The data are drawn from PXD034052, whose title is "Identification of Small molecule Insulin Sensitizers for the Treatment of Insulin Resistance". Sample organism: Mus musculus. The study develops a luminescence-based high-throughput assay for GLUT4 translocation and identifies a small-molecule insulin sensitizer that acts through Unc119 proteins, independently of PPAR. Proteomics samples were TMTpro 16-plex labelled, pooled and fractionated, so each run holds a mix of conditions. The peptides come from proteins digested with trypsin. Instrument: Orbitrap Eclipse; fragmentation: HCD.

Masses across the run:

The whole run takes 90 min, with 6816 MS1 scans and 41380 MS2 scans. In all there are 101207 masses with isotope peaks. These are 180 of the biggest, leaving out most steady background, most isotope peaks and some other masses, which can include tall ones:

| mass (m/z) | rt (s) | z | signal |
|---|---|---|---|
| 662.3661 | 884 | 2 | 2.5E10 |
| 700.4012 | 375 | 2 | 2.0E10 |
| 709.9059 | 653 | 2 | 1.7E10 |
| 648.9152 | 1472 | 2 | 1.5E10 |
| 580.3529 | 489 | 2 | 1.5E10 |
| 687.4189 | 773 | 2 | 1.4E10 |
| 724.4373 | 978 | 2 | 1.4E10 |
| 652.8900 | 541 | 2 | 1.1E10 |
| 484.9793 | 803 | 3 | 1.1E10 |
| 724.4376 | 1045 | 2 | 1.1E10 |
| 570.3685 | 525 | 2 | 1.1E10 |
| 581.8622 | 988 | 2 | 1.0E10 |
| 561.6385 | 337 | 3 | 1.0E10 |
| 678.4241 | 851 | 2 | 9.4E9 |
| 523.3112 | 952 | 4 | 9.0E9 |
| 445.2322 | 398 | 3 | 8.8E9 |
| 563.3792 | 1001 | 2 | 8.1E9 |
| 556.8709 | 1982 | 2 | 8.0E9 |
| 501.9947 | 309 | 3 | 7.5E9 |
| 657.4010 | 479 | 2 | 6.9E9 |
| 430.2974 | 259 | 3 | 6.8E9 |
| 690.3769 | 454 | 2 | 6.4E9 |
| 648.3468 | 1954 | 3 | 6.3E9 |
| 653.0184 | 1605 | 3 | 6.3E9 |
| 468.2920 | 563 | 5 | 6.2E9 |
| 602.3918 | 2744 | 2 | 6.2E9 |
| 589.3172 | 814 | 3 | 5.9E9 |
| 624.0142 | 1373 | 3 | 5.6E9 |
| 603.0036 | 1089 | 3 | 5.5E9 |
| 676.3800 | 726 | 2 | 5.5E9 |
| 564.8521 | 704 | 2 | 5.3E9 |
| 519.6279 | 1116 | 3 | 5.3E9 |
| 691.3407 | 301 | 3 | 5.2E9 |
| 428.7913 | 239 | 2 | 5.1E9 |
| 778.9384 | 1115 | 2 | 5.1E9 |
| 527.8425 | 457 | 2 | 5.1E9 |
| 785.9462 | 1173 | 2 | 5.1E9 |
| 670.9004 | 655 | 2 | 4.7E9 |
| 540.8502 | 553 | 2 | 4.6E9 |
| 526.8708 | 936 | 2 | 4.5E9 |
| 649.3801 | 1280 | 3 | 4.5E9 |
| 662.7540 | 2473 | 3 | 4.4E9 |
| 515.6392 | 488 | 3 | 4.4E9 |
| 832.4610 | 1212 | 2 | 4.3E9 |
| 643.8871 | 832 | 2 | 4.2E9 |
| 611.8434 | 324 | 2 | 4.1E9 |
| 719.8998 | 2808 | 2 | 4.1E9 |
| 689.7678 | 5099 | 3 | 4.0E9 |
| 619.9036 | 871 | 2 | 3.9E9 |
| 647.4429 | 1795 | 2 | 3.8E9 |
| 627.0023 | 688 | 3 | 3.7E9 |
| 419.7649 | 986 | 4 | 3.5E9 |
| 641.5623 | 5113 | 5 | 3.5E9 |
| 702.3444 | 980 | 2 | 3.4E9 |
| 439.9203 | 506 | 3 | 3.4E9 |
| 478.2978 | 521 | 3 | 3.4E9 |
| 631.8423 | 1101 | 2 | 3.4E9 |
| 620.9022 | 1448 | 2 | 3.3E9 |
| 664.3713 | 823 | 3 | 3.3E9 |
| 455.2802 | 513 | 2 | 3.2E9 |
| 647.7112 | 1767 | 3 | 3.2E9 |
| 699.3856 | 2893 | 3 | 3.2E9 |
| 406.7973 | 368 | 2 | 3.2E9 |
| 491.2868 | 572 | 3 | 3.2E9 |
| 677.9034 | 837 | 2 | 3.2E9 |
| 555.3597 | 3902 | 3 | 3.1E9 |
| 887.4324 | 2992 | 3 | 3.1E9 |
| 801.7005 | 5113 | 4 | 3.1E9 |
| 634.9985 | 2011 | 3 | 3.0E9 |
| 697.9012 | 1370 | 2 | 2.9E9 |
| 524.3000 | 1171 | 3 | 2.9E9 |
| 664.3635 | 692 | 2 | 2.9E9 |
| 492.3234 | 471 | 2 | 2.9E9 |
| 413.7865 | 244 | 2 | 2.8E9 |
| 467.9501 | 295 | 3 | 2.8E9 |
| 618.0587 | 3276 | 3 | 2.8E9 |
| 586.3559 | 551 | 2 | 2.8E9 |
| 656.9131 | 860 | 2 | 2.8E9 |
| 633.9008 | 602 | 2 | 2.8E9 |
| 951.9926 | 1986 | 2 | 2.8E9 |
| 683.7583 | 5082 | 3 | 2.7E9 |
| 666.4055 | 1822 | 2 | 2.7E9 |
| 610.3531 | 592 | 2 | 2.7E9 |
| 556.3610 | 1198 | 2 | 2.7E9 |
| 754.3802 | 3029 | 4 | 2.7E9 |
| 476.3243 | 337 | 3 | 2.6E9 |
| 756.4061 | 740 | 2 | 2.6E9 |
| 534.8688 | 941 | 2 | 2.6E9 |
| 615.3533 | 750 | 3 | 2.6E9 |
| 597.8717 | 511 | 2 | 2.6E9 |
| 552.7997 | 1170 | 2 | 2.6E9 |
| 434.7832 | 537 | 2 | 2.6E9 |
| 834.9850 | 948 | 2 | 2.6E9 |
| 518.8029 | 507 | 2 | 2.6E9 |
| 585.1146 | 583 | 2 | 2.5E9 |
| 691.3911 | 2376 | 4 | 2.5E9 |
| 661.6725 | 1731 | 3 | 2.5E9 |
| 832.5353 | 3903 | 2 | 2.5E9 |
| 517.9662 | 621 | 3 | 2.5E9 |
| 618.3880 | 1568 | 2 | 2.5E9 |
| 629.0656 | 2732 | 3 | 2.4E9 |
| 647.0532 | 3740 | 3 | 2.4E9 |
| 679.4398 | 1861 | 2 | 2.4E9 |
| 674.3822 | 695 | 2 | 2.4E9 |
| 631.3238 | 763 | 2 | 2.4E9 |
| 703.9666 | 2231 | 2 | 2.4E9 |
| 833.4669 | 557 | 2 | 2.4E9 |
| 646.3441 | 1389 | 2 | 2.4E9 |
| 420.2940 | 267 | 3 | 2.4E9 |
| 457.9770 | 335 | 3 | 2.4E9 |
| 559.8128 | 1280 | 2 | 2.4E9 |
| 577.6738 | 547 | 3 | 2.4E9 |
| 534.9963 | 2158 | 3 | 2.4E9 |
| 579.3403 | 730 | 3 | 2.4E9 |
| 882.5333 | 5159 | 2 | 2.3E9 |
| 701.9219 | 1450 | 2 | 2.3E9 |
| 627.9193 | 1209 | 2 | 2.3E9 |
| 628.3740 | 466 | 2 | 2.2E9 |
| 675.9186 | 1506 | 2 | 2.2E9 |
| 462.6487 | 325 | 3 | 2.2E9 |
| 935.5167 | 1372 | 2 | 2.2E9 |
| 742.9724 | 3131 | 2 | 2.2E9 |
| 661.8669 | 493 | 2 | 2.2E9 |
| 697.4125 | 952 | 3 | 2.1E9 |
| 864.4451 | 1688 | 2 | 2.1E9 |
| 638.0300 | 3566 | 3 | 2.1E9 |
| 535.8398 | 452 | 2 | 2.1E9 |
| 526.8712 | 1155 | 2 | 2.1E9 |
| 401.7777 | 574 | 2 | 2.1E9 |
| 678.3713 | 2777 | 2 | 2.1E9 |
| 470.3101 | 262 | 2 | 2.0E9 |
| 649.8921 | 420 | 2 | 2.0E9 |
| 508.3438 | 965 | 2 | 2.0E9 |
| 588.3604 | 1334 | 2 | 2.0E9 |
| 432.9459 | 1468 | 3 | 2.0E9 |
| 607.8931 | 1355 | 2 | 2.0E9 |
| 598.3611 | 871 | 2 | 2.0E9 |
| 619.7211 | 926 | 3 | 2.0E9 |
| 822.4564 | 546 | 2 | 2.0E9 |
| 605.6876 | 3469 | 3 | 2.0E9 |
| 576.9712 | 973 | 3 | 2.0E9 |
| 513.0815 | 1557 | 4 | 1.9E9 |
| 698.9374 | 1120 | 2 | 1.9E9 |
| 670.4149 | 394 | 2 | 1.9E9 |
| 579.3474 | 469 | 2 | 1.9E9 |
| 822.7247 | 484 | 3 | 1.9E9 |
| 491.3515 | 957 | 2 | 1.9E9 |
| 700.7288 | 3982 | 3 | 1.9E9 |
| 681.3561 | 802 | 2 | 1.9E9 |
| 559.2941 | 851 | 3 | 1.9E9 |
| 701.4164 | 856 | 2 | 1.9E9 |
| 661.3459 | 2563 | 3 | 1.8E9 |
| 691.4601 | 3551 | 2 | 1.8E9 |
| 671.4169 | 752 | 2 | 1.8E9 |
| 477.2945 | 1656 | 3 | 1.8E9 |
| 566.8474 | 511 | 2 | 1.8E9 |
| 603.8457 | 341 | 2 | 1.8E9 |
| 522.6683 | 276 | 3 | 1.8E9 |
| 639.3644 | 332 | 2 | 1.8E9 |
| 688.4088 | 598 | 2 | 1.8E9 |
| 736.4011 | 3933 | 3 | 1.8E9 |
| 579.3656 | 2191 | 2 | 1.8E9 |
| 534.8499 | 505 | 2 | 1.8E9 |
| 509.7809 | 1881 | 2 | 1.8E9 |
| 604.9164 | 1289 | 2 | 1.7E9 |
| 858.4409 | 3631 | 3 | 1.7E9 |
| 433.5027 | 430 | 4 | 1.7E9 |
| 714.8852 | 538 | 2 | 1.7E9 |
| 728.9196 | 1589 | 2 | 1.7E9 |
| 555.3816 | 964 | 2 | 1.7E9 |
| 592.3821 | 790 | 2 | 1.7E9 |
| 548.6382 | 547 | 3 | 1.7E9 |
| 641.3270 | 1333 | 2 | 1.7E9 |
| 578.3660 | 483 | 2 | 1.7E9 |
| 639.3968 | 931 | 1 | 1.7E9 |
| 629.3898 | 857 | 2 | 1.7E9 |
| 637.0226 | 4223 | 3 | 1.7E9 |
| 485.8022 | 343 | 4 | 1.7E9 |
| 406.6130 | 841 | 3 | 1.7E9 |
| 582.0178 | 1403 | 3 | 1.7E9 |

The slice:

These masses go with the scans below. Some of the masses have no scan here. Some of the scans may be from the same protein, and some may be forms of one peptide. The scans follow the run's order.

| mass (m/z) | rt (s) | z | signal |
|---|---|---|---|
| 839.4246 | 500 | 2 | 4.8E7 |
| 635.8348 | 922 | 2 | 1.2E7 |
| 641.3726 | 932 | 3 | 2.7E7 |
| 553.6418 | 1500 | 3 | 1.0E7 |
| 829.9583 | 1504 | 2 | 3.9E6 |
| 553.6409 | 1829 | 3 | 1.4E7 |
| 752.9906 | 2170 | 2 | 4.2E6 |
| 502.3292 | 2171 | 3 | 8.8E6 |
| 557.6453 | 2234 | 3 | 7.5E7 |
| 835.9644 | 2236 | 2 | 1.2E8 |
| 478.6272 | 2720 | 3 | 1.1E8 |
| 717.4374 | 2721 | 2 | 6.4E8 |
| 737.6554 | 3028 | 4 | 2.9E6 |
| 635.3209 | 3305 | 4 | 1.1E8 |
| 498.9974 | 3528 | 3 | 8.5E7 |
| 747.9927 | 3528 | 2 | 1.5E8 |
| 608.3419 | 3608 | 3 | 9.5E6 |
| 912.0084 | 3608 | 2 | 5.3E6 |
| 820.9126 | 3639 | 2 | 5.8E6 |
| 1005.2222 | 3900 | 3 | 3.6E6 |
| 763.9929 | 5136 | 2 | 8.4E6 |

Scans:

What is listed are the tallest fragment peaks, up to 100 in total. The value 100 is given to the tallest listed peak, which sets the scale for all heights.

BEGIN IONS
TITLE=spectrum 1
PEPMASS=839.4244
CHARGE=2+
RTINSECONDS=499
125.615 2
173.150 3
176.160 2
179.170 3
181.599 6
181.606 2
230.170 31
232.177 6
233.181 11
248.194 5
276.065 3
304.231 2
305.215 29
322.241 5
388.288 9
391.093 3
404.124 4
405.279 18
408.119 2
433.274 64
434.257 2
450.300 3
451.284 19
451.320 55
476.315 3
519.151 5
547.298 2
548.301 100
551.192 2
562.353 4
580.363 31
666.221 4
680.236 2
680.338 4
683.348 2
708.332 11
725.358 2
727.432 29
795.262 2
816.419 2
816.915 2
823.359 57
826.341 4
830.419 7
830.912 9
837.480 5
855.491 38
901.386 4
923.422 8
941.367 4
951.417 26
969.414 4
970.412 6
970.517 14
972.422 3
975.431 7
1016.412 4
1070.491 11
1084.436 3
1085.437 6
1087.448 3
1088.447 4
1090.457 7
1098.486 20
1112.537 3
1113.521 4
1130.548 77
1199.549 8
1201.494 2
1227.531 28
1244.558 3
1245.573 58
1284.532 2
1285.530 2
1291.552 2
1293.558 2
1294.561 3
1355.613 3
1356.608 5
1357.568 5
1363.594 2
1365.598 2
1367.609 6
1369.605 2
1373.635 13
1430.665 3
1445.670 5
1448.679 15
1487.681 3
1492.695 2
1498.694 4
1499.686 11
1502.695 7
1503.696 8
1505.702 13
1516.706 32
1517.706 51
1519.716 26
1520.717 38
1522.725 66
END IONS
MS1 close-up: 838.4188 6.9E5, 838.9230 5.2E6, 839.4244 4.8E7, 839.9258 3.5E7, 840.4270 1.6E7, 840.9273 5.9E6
Peptide: (+304.21)-QN(+0.98)C(+57.02)DQFEK(+304.21) (near certain, 99%)
From: Albumin (ALB, P02769, Bos taurus), a common contaminant
Explained peaks:
y1: 451.320
y2: 580.363
y3: 727.432
y4: 855.491
y5: 970.517
y6: 1130.548
y7: 1245.573
b1: 433.274
b2: 548.301
b3: 708.332
b4: 823.359
b5: 951.417
b6: 1098.486
b7: 1227.531
y2-H2O: 562.353
y4-H2O: 837.480
y6-H2O: 1112.537
y6-NH3: 1113.521
a1: 405.279
a3: 680.338
a5: 923.422
a6: 1070.491
parent-H2O²⁺: 830.419
parent-NH3²⁺: 830.912
int. N(+0.98)C(+57.02): 276.065
int. N(+0.98)C(+57.02)D: 391.093
int. C(+57.02)DQ: 404.124
int. N(+0.98)C(+57.02)DQ: 519.151
int. C(+57.02)DQF: 551.192
intact tag: 305.215

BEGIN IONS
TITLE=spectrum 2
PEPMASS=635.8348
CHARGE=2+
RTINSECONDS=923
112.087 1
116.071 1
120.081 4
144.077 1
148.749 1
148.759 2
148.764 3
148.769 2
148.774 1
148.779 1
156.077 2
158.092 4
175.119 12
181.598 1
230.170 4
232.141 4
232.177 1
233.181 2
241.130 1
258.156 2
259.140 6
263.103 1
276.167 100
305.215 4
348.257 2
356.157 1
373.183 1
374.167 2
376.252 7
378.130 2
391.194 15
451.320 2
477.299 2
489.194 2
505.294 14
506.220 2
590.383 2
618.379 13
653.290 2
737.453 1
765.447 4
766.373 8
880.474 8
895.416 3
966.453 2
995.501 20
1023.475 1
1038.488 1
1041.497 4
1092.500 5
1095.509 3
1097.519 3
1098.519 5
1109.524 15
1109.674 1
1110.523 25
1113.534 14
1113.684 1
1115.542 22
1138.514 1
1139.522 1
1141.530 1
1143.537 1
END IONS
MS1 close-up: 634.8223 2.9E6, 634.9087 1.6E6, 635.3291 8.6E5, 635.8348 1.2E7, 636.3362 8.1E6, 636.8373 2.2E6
Peptide: (+304.21)-AELFDDTR (near certain, 99%)
From: Transcription termination factor 2 (Ttf2, Q5NC05)
Explained peaks:
y1: 175.119
y2: 276.167
y3: 391.194
y4: 506.220
y5: 653.290
y6: 766.373
y7: 895.416
b1: 376.252
b2: 505.294
b3: 618.379
b4: 765.447
b5: 880.474
b6: 995.501
y1-NH3: 158.092
y2-H2O: 258.156
y2-NH3: 259.140
y3-H2O: 373.183
y3-NH3: 374.167
y4-NH3: 489.194
a1: 348.257
a2: 477.299
a3: 590.383
a4: 737.453
int. FD: 263.103
int. FDD: 378.130
immonium R-NH3: 112.087
immonium F: 120.081
intact tag: 305.215

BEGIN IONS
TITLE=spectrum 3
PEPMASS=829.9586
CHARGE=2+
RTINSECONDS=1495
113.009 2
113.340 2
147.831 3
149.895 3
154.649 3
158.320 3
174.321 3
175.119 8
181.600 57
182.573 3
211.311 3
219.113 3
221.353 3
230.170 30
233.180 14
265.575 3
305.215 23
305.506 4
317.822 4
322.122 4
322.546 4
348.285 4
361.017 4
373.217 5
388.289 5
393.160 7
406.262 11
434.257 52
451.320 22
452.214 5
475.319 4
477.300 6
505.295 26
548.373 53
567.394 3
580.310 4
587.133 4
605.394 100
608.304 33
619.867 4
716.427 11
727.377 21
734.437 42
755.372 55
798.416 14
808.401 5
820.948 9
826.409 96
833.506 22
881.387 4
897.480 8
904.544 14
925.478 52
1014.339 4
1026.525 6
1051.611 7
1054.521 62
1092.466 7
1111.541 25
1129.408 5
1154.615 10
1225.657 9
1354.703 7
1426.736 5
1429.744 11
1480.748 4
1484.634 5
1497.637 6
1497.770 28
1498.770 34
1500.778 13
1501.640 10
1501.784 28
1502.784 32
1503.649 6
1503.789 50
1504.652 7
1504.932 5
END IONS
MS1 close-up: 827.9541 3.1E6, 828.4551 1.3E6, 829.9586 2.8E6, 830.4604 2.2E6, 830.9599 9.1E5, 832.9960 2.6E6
Peptide: (+304.21)-EACFAVEGPK(+304.21) (near certain, 99%)
From: Albumin (ALB, P02769, Bos taurus), a common contaminant
Explained peaks:
y1: 451.320
y2: 548.373
y3: 605.394
y4: 734.437
y5: 833.506
y6: 904.544
y7: 1051.611
y8: 1154.615
y9: 1225.657
b1: 434.257
b2: 505.295
b3: 608.304
b4: 755.372
b5: 826.409
b6: 925.478
b7: 1054.521
b8: 1111.541
y4-H2O: 716.427
b5-H2O: 808.401
a1: 406.262
a2: 477.300
a3: 580.310
a4: 727.377
a5: 798.416
a6: 897.480
a7: 1026.525
parent-H2O²⁺: 820.948
int. FA: 219.113
int. ACF: 322.122
int. ACFA: 393.160
intact tag: 305.215

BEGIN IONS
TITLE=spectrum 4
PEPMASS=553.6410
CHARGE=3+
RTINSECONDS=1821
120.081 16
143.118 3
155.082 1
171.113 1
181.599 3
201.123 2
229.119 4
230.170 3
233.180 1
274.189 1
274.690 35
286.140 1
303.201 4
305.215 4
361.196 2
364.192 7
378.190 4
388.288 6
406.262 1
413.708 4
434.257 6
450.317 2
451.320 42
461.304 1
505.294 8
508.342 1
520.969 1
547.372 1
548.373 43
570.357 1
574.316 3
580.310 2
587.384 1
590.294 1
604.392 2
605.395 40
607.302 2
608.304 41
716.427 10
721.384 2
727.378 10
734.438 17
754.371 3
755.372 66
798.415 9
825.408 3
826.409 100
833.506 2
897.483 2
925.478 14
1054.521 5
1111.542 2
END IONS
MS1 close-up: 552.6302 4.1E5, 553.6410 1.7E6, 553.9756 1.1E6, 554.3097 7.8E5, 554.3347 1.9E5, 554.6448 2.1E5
The same neutral mass as scan 3, at another charge, but 5 min later. The peaks in common include that scan's b6, b7, b8, y1, y2, y3, y4 and y5.
Peptide: (+304.21)-EACFAVEGPK(+304.21) (near certain, 99%)
From: Albumin (ALB, P02769, Bos taurus), a common contaminant
Explained peaks:
y1: 451.320
y2: 548.373
y2²⁺: 274.690
y3: 605.395
y3²⁺: 303.201
y4: 734.438
y5: 833.506
b1: 434.257
b2: 505.294
b3: 608.304
b4: 755.372
b5: 826.409
b6: 925.478
b7: 1054.521
b8: 1111.542
y3-H2O: 587.384
y4-H2O: 716.427
b3-H2O: 590.294
a1: 406.262
a3: 580.310
a4: 727.378
a5: 798.415
a6: 897.483
int. AV-CO: 143.118
int. GP: 155.082
int. AV: 171.113
int. VE-CO: 201.123
int. VE: 229.119
int. VEG: 286.140
immonium F: 120.081
intact tag: 305.215

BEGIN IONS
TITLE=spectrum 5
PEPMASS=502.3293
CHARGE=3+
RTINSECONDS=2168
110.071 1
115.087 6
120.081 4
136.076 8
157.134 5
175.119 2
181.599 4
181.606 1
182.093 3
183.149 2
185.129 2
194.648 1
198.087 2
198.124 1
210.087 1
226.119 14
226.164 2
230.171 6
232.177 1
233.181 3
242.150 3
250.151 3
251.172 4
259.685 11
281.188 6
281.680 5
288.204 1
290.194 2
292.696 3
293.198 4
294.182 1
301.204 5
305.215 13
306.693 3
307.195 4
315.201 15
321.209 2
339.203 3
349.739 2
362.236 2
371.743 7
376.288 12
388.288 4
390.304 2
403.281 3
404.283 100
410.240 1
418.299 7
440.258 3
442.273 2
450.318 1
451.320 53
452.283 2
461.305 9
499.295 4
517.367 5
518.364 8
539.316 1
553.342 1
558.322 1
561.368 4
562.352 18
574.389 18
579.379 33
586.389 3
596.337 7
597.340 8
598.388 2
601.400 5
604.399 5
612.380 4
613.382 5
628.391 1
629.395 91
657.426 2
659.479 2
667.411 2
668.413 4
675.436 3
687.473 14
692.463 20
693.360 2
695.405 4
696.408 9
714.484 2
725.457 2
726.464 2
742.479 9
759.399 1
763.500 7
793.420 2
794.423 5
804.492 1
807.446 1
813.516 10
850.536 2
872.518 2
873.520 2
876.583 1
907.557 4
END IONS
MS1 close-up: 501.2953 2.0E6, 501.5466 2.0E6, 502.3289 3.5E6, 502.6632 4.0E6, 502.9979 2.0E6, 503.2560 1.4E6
Peptide: (+304.21)-VPQLALQK(+304.21) (near certain, 98%)
From: Leucine-rich repeat neuronal protein 1 (Lrrn1, Q61809)
Explained peaks:
y1: 451.320
y1²⁺: 226.164
y2: 579.379
y2²⁺: 290.194
y3: 692.463
y4: 763.500
y5: 876.583
b1: 404.283
b3: 629.395
b4: 742.479
b5: 813.516
y2-H2O: 561.368
y2-NH3: 562.352
y2-NH3²⁺: 281.680
y3-NH3: 675.436
b4-NH3: 725.457
a1: 376.288
a3: 601.400
a4: 714.484
int. LA-CO: 157.134
int. LA: 185.129
int. PQ-CO: 198.124
int. PQ: 226.119
int. QL: 242.150
int. PQL: 339.203
int. PQLA: 410.240
intact tag: 305.215

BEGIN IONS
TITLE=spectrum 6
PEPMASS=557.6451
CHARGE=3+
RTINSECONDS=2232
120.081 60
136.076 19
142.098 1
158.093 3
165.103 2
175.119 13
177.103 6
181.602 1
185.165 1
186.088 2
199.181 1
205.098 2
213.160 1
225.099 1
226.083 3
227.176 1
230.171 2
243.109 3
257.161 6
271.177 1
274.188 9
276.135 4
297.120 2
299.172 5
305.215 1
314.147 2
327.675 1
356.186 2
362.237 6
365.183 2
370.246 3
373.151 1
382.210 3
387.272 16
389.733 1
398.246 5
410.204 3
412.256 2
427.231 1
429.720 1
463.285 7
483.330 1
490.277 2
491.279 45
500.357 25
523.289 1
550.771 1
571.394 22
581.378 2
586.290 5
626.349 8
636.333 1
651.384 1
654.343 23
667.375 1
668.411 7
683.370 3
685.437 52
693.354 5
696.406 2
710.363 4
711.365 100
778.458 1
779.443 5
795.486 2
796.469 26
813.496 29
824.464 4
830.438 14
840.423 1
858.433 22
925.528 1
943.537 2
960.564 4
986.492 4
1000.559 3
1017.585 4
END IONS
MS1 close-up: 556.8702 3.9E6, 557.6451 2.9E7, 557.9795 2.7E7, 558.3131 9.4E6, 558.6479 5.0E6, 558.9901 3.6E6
Peptide: (+304.21)-GEYGFQNALIVR (very likely, 85%); alternatively (+304.21)-GEYGFQNAILVR (long shot, 15%)
From: Albumin (ALB, P02769, Bos taurus), a common contaminant
Explained peaks (best match):
y1: 175.119
y2: 274.188
y3: 387.272
y4: 500.357
y5: 571.394
y6: 685.437
y7: 813.496
y8: 960.564
y9: 1017.585
b1: 362.237
b2: 491.279
b3: 654.343
b4: 711.365
b5: 858.433
b6: 986.492
y1-NH3: 158.093
y2-NH3: 257.161
y3-NH3: 370.246
y4-NH3: 483.330
y6-NH3: 668.411
y7-NH3: 796.469
y8-NH3: 943.537
y9-NH3: 1000.559
b3-H2O: 636.333
b4-H2O: 693.354
b5-H2O: 840.423
a2: 463.285
a3: 626.349
a4: 683.370
a5: 830.438
int. GF-CO: 177.103
int. IV-CO: 185.165
int. NA: 186.088
int. LI-CO: 199.181
int. GF: 205.098
int. IV: 213.160
int. LI: 227.176
int. QN: 243.109
int. FQ: 276.135
int. NAL: 299.172
int. QNA: 314.147
int. NALI: 412.256
int. QNAL: 427.231
immonium F: 120.081
immonium Y: 136.076
intact tag: 305.215

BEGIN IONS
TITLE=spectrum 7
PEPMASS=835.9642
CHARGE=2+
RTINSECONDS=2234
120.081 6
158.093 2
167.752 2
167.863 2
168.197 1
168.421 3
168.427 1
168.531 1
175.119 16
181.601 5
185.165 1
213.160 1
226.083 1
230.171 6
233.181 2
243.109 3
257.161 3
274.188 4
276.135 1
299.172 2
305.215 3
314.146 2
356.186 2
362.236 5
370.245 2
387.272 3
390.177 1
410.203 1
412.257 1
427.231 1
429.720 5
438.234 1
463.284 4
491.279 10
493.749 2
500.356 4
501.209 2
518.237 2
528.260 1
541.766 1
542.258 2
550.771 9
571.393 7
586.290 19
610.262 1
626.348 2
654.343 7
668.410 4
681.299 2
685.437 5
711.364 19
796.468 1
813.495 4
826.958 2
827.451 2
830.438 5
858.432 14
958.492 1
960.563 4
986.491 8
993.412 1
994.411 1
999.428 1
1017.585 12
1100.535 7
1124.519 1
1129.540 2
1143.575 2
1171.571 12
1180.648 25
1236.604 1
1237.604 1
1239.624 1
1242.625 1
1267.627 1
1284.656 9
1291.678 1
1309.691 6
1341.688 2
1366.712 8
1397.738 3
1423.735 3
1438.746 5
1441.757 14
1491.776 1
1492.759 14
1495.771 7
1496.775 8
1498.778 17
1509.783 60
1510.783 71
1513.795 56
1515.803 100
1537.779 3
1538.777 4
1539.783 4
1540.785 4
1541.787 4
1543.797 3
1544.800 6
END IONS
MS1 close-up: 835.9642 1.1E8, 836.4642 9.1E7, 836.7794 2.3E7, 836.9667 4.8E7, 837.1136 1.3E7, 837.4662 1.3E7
The same neutral mass as scan 6, in a different charge state and at about the same time. Recurring here: that scan's y2, y3, y4, y5, y6, y7, y8 and y9.
Peptide: (+304.21)-GEYGFQNALIVR (very likely, 85%); alternatively (+304.21)-GEYGFQNAILVR (long shot, 15%)
From: Albumin (ALB, P02769, Bos taurus), a common contaminant
Explained peaks (best match):
y1: 175.119
y2: 274.188
y3: 387.272
y4: 500.356
y5: 571.393
y6: 685.437
y7: 813.495
y8: 960.563
y9: 1017.585
y10: 1180.648
y11: 1309.691
b1: 362.236
b2: 491.279
b3: 654.343
b4: 711.364
b5: 858.432
b6: 986.491
b7: 1100.535
b8: 1171.571
b9: 1284.656
b10: 1397.738
y1-NH3: 158.093
y2-NH3: 257.161
y3-NH3: 370.245
y6-NH3: 668.410
y7-NH3: 796.468
y11-H2O: 1291.678
b9-NH3: 1267.627
a2: 463.284
a3: 626.348
a5: 830.438
a6: 958.492
a8: 1143.575
parent-H2O²⁺: 826.958
parent-NH3²⁺: 827.451
int. NAL: 299.172
int. QNA: 314.146
int. FQN: 390.177
int. NALI: 412.257
int. QNAL: 427.231
immonium F: 120.081
intact tag: 305.215

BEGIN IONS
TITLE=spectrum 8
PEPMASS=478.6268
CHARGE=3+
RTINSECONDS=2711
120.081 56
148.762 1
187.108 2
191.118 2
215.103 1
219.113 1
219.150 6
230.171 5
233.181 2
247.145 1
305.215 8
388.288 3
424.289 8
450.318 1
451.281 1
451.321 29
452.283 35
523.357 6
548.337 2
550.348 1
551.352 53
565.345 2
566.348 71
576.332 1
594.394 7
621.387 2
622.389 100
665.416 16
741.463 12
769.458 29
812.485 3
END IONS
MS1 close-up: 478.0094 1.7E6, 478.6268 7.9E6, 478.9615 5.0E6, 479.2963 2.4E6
Peptide: (+304.21)-FVAFVDK(+304.21) (near certain, 99%)
From: Albumin (ALB, P02769, Bos taurus), a common contaminant
Explained peaks:
y1: 451.321
y2: 566.348
y3: 665.416
y4: 812.485
b1: 452.283
b2: 551.352
b3: 622.389
b4: 769.458
y2-H2O: 548.337
a1: 424.289
a2: 523.357
a3: 594.394
a4: 741.463
int. VD-CO: 187.108
int. AF-CO: 191.118
int. VD: 215.103
int. AF: 219.113
int. FV-CO: 219.150
int. FV: 247.145
immonium F: 120.081
intact tag: 305.215

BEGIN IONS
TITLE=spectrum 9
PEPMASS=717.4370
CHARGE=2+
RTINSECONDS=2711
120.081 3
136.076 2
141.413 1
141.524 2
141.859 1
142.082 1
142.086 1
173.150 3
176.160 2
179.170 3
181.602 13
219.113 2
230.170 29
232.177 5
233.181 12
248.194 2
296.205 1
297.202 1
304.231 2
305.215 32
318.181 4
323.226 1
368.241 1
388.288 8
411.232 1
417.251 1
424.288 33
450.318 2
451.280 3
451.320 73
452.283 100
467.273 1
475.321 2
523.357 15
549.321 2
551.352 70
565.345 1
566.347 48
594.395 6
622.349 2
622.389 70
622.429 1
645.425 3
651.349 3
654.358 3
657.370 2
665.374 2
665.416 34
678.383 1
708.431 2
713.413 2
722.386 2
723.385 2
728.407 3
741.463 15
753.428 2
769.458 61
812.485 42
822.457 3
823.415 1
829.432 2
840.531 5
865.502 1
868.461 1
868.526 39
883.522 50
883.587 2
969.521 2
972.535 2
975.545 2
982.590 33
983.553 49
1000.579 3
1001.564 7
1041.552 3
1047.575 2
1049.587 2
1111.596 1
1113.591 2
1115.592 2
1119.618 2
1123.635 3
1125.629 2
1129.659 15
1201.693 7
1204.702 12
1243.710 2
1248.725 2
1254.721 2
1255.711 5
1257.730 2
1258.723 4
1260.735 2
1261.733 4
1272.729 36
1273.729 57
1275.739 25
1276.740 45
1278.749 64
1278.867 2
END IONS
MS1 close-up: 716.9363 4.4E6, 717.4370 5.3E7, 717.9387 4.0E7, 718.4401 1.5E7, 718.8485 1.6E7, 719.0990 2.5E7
Same neutral mass as scan 8, at another charge and at about the same time. The peaks in common include that scan's b1, b2, b3, b4, y1, y2, y3 and y4.
Peptide: (+304.21)-FVAFVDK(+304.21) (near certain, 99%)
From: Albumin (ALB, P02769, Bos taurus), a common contaminant
Explained peaks:
y1: 451.320
y2: 566.347
y3: 665.416
y4: 812.485
y5: 883.522
y6: 982.590
b1: 452.283
b2: 551.352
b3: 622.389
b4: 769.458
b5: 868.526
b6: 983.553
y2-NH3: 549.321
a1: 424.288
a2: 523.357
a3: 594.395
a4: 741.463
a5: 840.531
parent-H2O²⁺: 708.431
int. AF: 219.113
int. VAF: 318.181
int. VAFV: 417.251
immonium F: 120.081
intact tag: 305.215

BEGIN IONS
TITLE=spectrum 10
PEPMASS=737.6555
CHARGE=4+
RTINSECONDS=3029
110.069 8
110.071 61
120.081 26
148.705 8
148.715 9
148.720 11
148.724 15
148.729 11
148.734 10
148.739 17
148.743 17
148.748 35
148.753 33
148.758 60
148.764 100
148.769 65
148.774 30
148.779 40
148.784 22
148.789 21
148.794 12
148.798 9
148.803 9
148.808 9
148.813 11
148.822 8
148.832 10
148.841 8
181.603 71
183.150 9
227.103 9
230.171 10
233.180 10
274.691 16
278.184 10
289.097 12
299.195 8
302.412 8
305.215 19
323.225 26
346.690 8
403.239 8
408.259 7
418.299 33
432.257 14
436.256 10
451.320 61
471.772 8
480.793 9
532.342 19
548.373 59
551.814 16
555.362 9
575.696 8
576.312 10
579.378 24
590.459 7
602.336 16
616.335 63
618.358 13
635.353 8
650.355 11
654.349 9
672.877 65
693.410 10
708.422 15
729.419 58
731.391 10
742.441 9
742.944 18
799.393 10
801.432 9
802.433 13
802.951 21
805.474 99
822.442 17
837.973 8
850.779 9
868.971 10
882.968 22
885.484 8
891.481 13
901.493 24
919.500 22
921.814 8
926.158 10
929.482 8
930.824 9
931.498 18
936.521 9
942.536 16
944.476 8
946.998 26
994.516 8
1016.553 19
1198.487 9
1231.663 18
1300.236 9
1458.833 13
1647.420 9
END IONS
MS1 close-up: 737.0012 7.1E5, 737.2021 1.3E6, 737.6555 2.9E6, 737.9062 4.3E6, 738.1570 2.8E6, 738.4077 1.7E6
Peptide: (+304.21)-RIEGEVNEILFC(+57.02)QLHPEQK(+304.21) (near certain, 98%)
From: eEF1A lysine and N-terminal methyltransferase (Mettl13, Q91YR5)
Explained peaks:
y1: 451.320
y2: 579.378
y3: 708.422
y4: 805.474
y4²⁺: 403.239
y5: 942.536
y5²⁺: 471.772
y10²⁺: 802.433
b7²⁺: 551.814
b8: 1231.663
b8²⁺: 616.335
b9²⁺: 672.877
b10²⁺: 729.419
b11²⁺: 802.951
b12²⁺: 882.968
b13²⁺: 946.998
b5-H2O²⁺: 436.256
immonium H: 110.071
immonium F: 120.081
intact tag: 305.215

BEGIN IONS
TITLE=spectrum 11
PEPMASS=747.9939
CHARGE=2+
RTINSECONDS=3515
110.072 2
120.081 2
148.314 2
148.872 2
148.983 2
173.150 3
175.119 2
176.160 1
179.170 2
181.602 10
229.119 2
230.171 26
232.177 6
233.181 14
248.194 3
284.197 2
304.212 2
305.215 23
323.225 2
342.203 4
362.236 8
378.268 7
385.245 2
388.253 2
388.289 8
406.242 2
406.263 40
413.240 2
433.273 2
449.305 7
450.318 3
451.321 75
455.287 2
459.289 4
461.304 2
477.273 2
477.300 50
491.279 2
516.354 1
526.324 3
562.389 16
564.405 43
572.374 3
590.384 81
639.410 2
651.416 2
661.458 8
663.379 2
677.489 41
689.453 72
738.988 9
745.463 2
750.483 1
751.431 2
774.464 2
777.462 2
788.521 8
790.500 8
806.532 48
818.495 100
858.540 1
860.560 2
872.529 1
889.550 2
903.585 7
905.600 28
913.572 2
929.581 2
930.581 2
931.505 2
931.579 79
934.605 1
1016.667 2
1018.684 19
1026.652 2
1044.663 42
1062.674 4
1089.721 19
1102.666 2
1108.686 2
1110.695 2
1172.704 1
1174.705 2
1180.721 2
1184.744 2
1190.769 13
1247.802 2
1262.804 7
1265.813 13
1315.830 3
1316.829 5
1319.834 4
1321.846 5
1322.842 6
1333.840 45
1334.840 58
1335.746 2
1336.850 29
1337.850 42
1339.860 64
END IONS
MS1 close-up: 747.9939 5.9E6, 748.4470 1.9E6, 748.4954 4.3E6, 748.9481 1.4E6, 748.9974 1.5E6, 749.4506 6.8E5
Peptide: (+304.21)-TALVELLK(+304.21) (near certain, 99%)
From: Albumin (ALB, P02769, Bos taurus), a common contaminant
Explained peaks:
y1: 451.321
y2: 564.405
y3: 677.489
y4: 806.532
y5: 905.600
y6: 1018.684
y7: 1089.721
b1: 406.263
b2: 477.300
b3: 590.384
b4: 689.453
b5: 818.495
b6: 931.579
b7: 1044.663
y4-H2O: 788.521
b2-H2O: 459.289
b3-H2O: 572.374
b6-H2O: 913.572
b7-H2O: 1026.652
a1: 378.268
a2: 449.305
a3: 562.389
a4: 661.458
a5: 790.500
a6: 903.585
a7: 1016.667
parent-H2O²⁺: 738.988
int. VE: 229.119
int. ALV: 284.197
int. LVE: 342.203
int. ALVE: 413.240
int. LVEL: 455.287
intact tag: 305.215

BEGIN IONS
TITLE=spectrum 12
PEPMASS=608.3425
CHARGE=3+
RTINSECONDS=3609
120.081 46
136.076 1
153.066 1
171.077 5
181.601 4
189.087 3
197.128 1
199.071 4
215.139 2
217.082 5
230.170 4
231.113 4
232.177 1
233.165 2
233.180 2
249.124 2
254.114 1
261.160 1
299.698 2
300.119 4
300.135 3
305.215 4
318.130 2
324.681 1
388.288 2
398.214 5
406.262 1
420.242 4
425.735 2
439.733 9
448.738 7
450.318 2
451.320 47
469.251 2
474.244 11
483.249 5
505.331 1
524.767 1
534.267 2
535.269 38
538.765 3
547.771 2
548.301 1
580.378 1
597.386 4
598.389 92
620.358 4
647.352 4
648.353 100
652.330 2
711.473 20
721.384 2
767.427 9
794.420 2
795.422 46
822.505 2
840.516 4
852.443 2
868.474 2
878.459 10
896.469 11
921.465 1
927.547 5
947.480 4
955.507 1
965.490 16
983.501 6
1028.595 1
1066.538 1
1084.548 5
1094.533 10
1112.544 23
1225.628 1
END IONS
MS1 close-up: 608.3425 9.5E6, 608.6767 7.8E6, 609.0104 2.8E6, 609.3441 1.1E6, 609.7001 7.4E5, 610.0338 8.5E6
Peptide: (+304.21)-DDLFTSEIFK(+304.21) (near certain, 99%)
From: tRNA (uracil-5-)-methyltransferase homolog A (Trmt2a, Q8BNV1)
Explained peaks:
y1: 451.320
y2: 598.389
y2²⁺: 299.698
y3: 711.473
y4: 840.516
y5: 927.547
y6: 1028.595
b1: 420.242
b2: 535.269
b3: 648.353
b4: 795.422
b5: 896.469
b6: 983.501
b7: 1112.544
b8: 1225.628
y2-H2O: 580.378
y4-H2O: 822.505
b5-H2O: 878.459
b6-H2O: 965.490
b7-H2O: 1094.533
a3: 620.358
a4: 767.427
a5: 868.474
a6: 955.507
a7: 1084.548
int. TS-H2O: 171.077
int. TS: 189.087
int. SE-H2O: 199.071
int. SE: 217.082
int. FT-H2O: 231.113
int. LF-CO: 233.165
int. FT: 249.124
int. LF: 261.160
int. TSE-H2O: 300.119
int. TSE: 318.130
immonium F: 120.081
intact tag: 305.215

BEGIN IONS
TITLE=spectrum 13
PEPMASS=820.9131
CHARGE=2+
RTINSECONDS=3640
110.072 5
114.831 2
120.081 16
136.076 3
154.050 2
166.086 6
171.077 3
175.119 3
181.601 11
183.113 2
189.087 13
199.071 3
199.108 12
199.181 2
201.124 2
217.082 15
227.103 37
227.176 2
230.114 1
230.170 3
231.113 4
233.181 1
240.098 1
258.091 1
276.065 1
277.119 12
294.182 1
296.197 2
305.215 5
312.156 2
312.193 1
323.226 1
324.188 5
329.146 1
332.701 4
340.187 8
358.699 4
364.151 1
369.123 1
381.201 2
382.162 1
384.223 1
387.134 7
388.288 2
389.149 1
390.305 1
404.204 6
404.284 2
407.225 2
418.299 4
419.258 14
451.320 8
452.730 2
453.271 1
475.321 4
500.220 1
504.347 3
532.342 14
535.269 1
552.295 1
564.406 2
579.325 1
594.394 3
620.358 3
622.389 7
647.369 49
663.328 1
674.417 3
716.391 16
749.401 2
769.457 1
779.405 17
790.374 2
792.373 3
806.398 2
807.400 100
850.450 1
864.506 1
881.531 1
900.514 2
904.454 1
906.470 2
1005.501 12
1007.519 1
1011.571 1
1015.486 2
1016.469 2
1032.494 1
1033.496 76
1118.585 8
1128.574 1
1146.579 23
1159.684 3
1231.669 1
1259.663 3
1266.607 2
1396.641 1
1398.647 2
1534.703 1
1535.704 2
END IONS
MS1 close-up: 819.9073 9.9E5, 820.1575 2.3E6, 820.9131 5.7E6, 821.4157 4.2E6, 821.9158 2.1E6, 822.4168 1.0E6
Peptide: (+304.21)-NLDC(+57.02)PELISEF (near certain, 99%)
From: Chromobox protein homolog 5 (Cbx5, Q61686)
Explained peaks:
y1: 166.086
y3: 382.162
b1: 419.258
b2: 532.342
b3: 647.369
b4: 807.400
b5: 904.454
b6: 1033.496
b7: 1146.579
b8: 1259.663
y2-H2O: 277.119
y3-H2O: 364.151
b4-NH3: 790.374
b6-H2O: 1015.486
b6-NH3: 1016.469
b7-H2O: 1128.574
a2: 504.347
a4: 779.405
a6: 1005.501
a7: 1118.585
a8: 1231.669
int. IS-H2O: 183.113
int. SE-CO: 189.087
int. SE-H2O: 199.071
int. PE-CO: 199.108
int. LI-CO: 199.181
int. IS: 201.124
int. SE: 217.082
int. PE: 227.103
int. LI: 227.176
int. C(+57.02)P: 258.091
int. DC(+57.02): 276.065
int. PEL: 340.187
int. C(+57.02)PE-H2O: 369.123
int. C(+57.02)PE: 387.134
int. LDC(+57.02): 389.149
int. PELI: 453.271
int. C(+57.02)PEL: 500.220
immonium F: 120.081
intact tag: 305.215

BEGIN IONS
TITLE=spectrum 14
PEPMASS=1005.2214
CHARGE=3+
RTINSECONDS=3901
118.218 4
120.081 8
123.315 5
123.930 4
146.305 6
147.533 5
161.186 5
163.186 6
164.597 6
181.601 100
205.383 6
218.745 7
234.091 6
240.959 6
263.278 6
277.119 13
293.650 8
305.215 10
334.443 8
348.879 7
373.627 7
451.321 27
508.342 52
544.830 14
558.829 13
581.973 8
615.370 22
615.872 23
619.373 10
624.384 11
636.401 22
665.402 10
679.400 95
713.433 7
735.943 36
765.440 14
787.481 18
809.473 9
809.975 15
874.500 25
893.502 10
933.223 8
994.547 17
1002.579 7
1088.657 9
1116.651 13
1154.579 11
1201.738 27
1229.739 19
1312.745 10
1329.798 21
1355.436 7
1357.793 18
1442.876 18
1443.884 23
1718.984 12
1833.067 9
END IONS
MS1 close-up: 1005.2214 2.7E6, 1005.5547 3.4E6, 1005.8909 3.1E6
Peptide: (+304.21)-FRPVPGSALQIFELC(+57.02)TQEQGK(+304.21) (near certain, 99%)
From: eEF1A lysine and N-terminal methyltransferase (Mettl13, Q91YR5)
Explained peaks:
y1: 451.321
y2: 508.342
y3: 636.401
y4: 765.440
y5: 893.502
y6: 994.547
y7: 1154.579
b8: 1116.651
b8²⁺: 558.829
b9: 1229.739
b9²⁺: 615.370
b10: 1357.793
b10²⁺: 679.400
b11²⁺: 735.943
b12²⁺: 809.473
y3-NH3: 619.373
b4-NH3: 787.481
a8: 1088.657
a9: 1201.738
a10: 1329.798
int. FE: 277.119
immonium F: 120.081
intact tag: 305.215
b9²⁺ iso1: 615.872
b12²⁺ iso1: 809.975

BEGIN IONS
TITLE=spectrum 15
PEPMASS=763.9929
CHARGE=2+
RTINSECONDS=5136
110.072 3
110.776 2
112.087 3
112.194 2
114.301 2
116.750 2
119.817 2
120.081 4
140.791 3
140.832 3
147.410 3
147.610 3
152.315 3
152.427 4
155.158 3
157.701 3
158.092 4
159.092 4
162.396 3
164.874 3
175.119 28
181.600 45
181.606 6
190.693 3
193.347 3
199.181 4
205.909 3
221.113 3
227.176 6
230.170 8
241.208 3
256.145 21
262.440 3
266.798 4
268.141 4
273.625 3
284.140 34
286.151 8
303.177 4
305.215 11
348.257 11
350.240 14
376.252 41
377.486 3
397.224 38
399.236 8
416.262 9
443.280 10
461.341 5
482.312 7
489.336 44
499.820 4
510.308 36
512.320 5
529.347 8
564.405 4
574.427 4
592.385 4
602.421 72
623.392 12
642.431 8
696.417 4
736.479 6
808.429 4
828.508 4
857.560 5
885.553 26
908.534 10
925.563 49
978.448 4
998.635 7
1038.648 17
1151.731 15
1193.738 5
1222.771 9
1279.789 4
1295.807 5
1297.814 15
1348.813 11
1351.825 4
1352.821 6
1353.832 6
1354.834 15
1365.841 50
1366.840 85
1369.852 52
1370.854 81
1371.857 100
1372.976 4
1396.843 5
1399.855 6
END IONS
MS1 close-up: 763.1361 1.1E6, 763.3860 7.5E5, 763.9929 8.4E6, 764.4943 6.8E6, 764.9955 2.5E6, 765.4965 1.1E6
Peptide: (+304.21)-ALLPWLLLQR (near certain, 99%)
From: tRNA (uracil-5-)-methyltransferase homolog A (Trmt2a, Q8BNV1)
Explained peaks:
y1: 175.119
y2: 303.177
y3: 416.262
y4: 529.347
y5: 642.431
y6: 828.508
y7: 925.563
y8: 1038.648
y9: 1151.731
b1: 376.252
b2: 489.336
b3: 602.421
b5: 885.553
b6: 998.635
y1-NH3: 158.092
y2-NH3: 286.151
y3-NH3: 399.236
y4-NH3: 512.320
y7-NH3: 908.534
a1: 348.257
a2: 461.341
a3: 574.427
a5: 857.560
int. LPW: 397.224
int. LLPW: 510.308
int. PWLLL: 623.392
immonium R-NH3: 112.087
immonium W: 159.092
intact tag: 305.215

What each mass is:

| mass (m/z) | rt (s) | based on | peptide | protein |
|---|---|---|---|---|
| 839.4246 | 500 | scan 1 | (+304.21)-QN(+0.98)C(+57.02)DQFEK(+304.21) | ALB of Bos taurus, a contaminant |
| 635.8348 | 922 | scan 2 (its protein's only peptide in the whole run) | (+304.21)-AELFDDTR | Ttf2 (rests on one peptide) |
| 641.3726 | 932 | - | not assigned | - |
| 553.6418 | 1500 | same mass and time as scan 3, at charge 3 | (+304.21)-EACFAVEGPK(+304.21) | ALB of Bos taurus, a contaminant |
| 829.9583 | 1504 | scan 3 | (+304.21)-EACFAVEGPK(+304.21) | ALB of Bos taurus, a contaminant |
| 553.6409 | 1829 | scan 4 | (+304.21)-EACFAVEGPK(+304.21) | ALB of Bos taurus, a contaminant |
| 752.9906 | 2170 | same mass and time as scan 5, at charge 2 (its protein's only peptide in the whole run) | (+304.21)-VPQLALQK(+304.21) | Lrrn1 (rests on one peptide) |
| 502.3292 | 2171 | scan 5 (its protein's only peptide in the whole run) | (+304.21)-VPQLALQK(+304.21) | Lrrn1 (rests on one peptide) |
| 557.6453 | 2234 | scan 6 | (+304.21)-GEYGFQNALIVR | ALB of Bos taurus, a contaminant |
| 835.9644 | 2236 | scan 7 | (+304.21)-GEYGFQNALIVR | ALB of Bos taurus, a contaminant |
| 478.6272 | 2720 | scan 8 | (+304.21)-FVAFVDK(+304.21) | ALB of Bos taurus, a contaminant |
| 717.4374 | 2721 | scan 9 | (+304.21)-FVAFVDK(+304.21) | ALB of Bos taurus, a contaminant |
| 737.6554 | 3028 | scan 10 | (+304.21)-RIEGEVNEILFC(+57.02)QLHPEQK(+304.21) | Mettl13 |
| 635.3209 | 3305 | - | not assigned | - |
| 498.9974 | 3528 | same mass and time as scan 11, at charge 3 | (+304.21)-TALVELLK(+304.21) | ALB of Bos taurus, a contaminant |
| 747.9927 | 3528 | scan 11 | (+304.21)-TALVELLK(+304.21) | ALB of Bos taurus, a contaminant |
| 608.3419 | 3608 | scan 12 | (+304.21)-DDLFTSEIFK(+304.21) | Trmt2a |
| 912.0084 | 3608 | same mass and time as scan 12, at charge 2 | (+304.21)-DDLFTSEIFK(+304.21) | Trmt2a |
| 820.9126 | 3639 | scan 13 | (+304.21)-NLDC(+57.02)PELISEF | Cbx5 |
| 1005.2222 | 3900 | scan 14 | (+304.21)-FRPVPGSALQIFELC(+57.02)TQEQGK(+304.21) | Mettl13 |
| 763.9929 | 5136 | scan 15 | (+304.21)-ALLPWLLLQR | Trmt2a |

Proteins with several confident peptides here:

- Scans 1, 3, 4, 6, 7, 8, 9 and 11: 5 peptides of Albumin (ALB, P02769, Bos taurus), a common contaminant. These scans cover residues 413-420, 422-433, 550-557, 574-580 and 588-597 of its 607 residues.
- Scans 10 and 14: 2 peptides of eEF1A lysine and N-terminal methyltransferase (Mettl13, Q91YR5). These scans cover residues 212-232 and 640-658 of its 698 residues.
- Scans 12 and 15: 2 peptides of tRNA (uracil-5-)-methyltransferase homolog A (Trmt2a, Q8BNV1). These scans cover residues 55-64 and 198-207 of its 613 residues.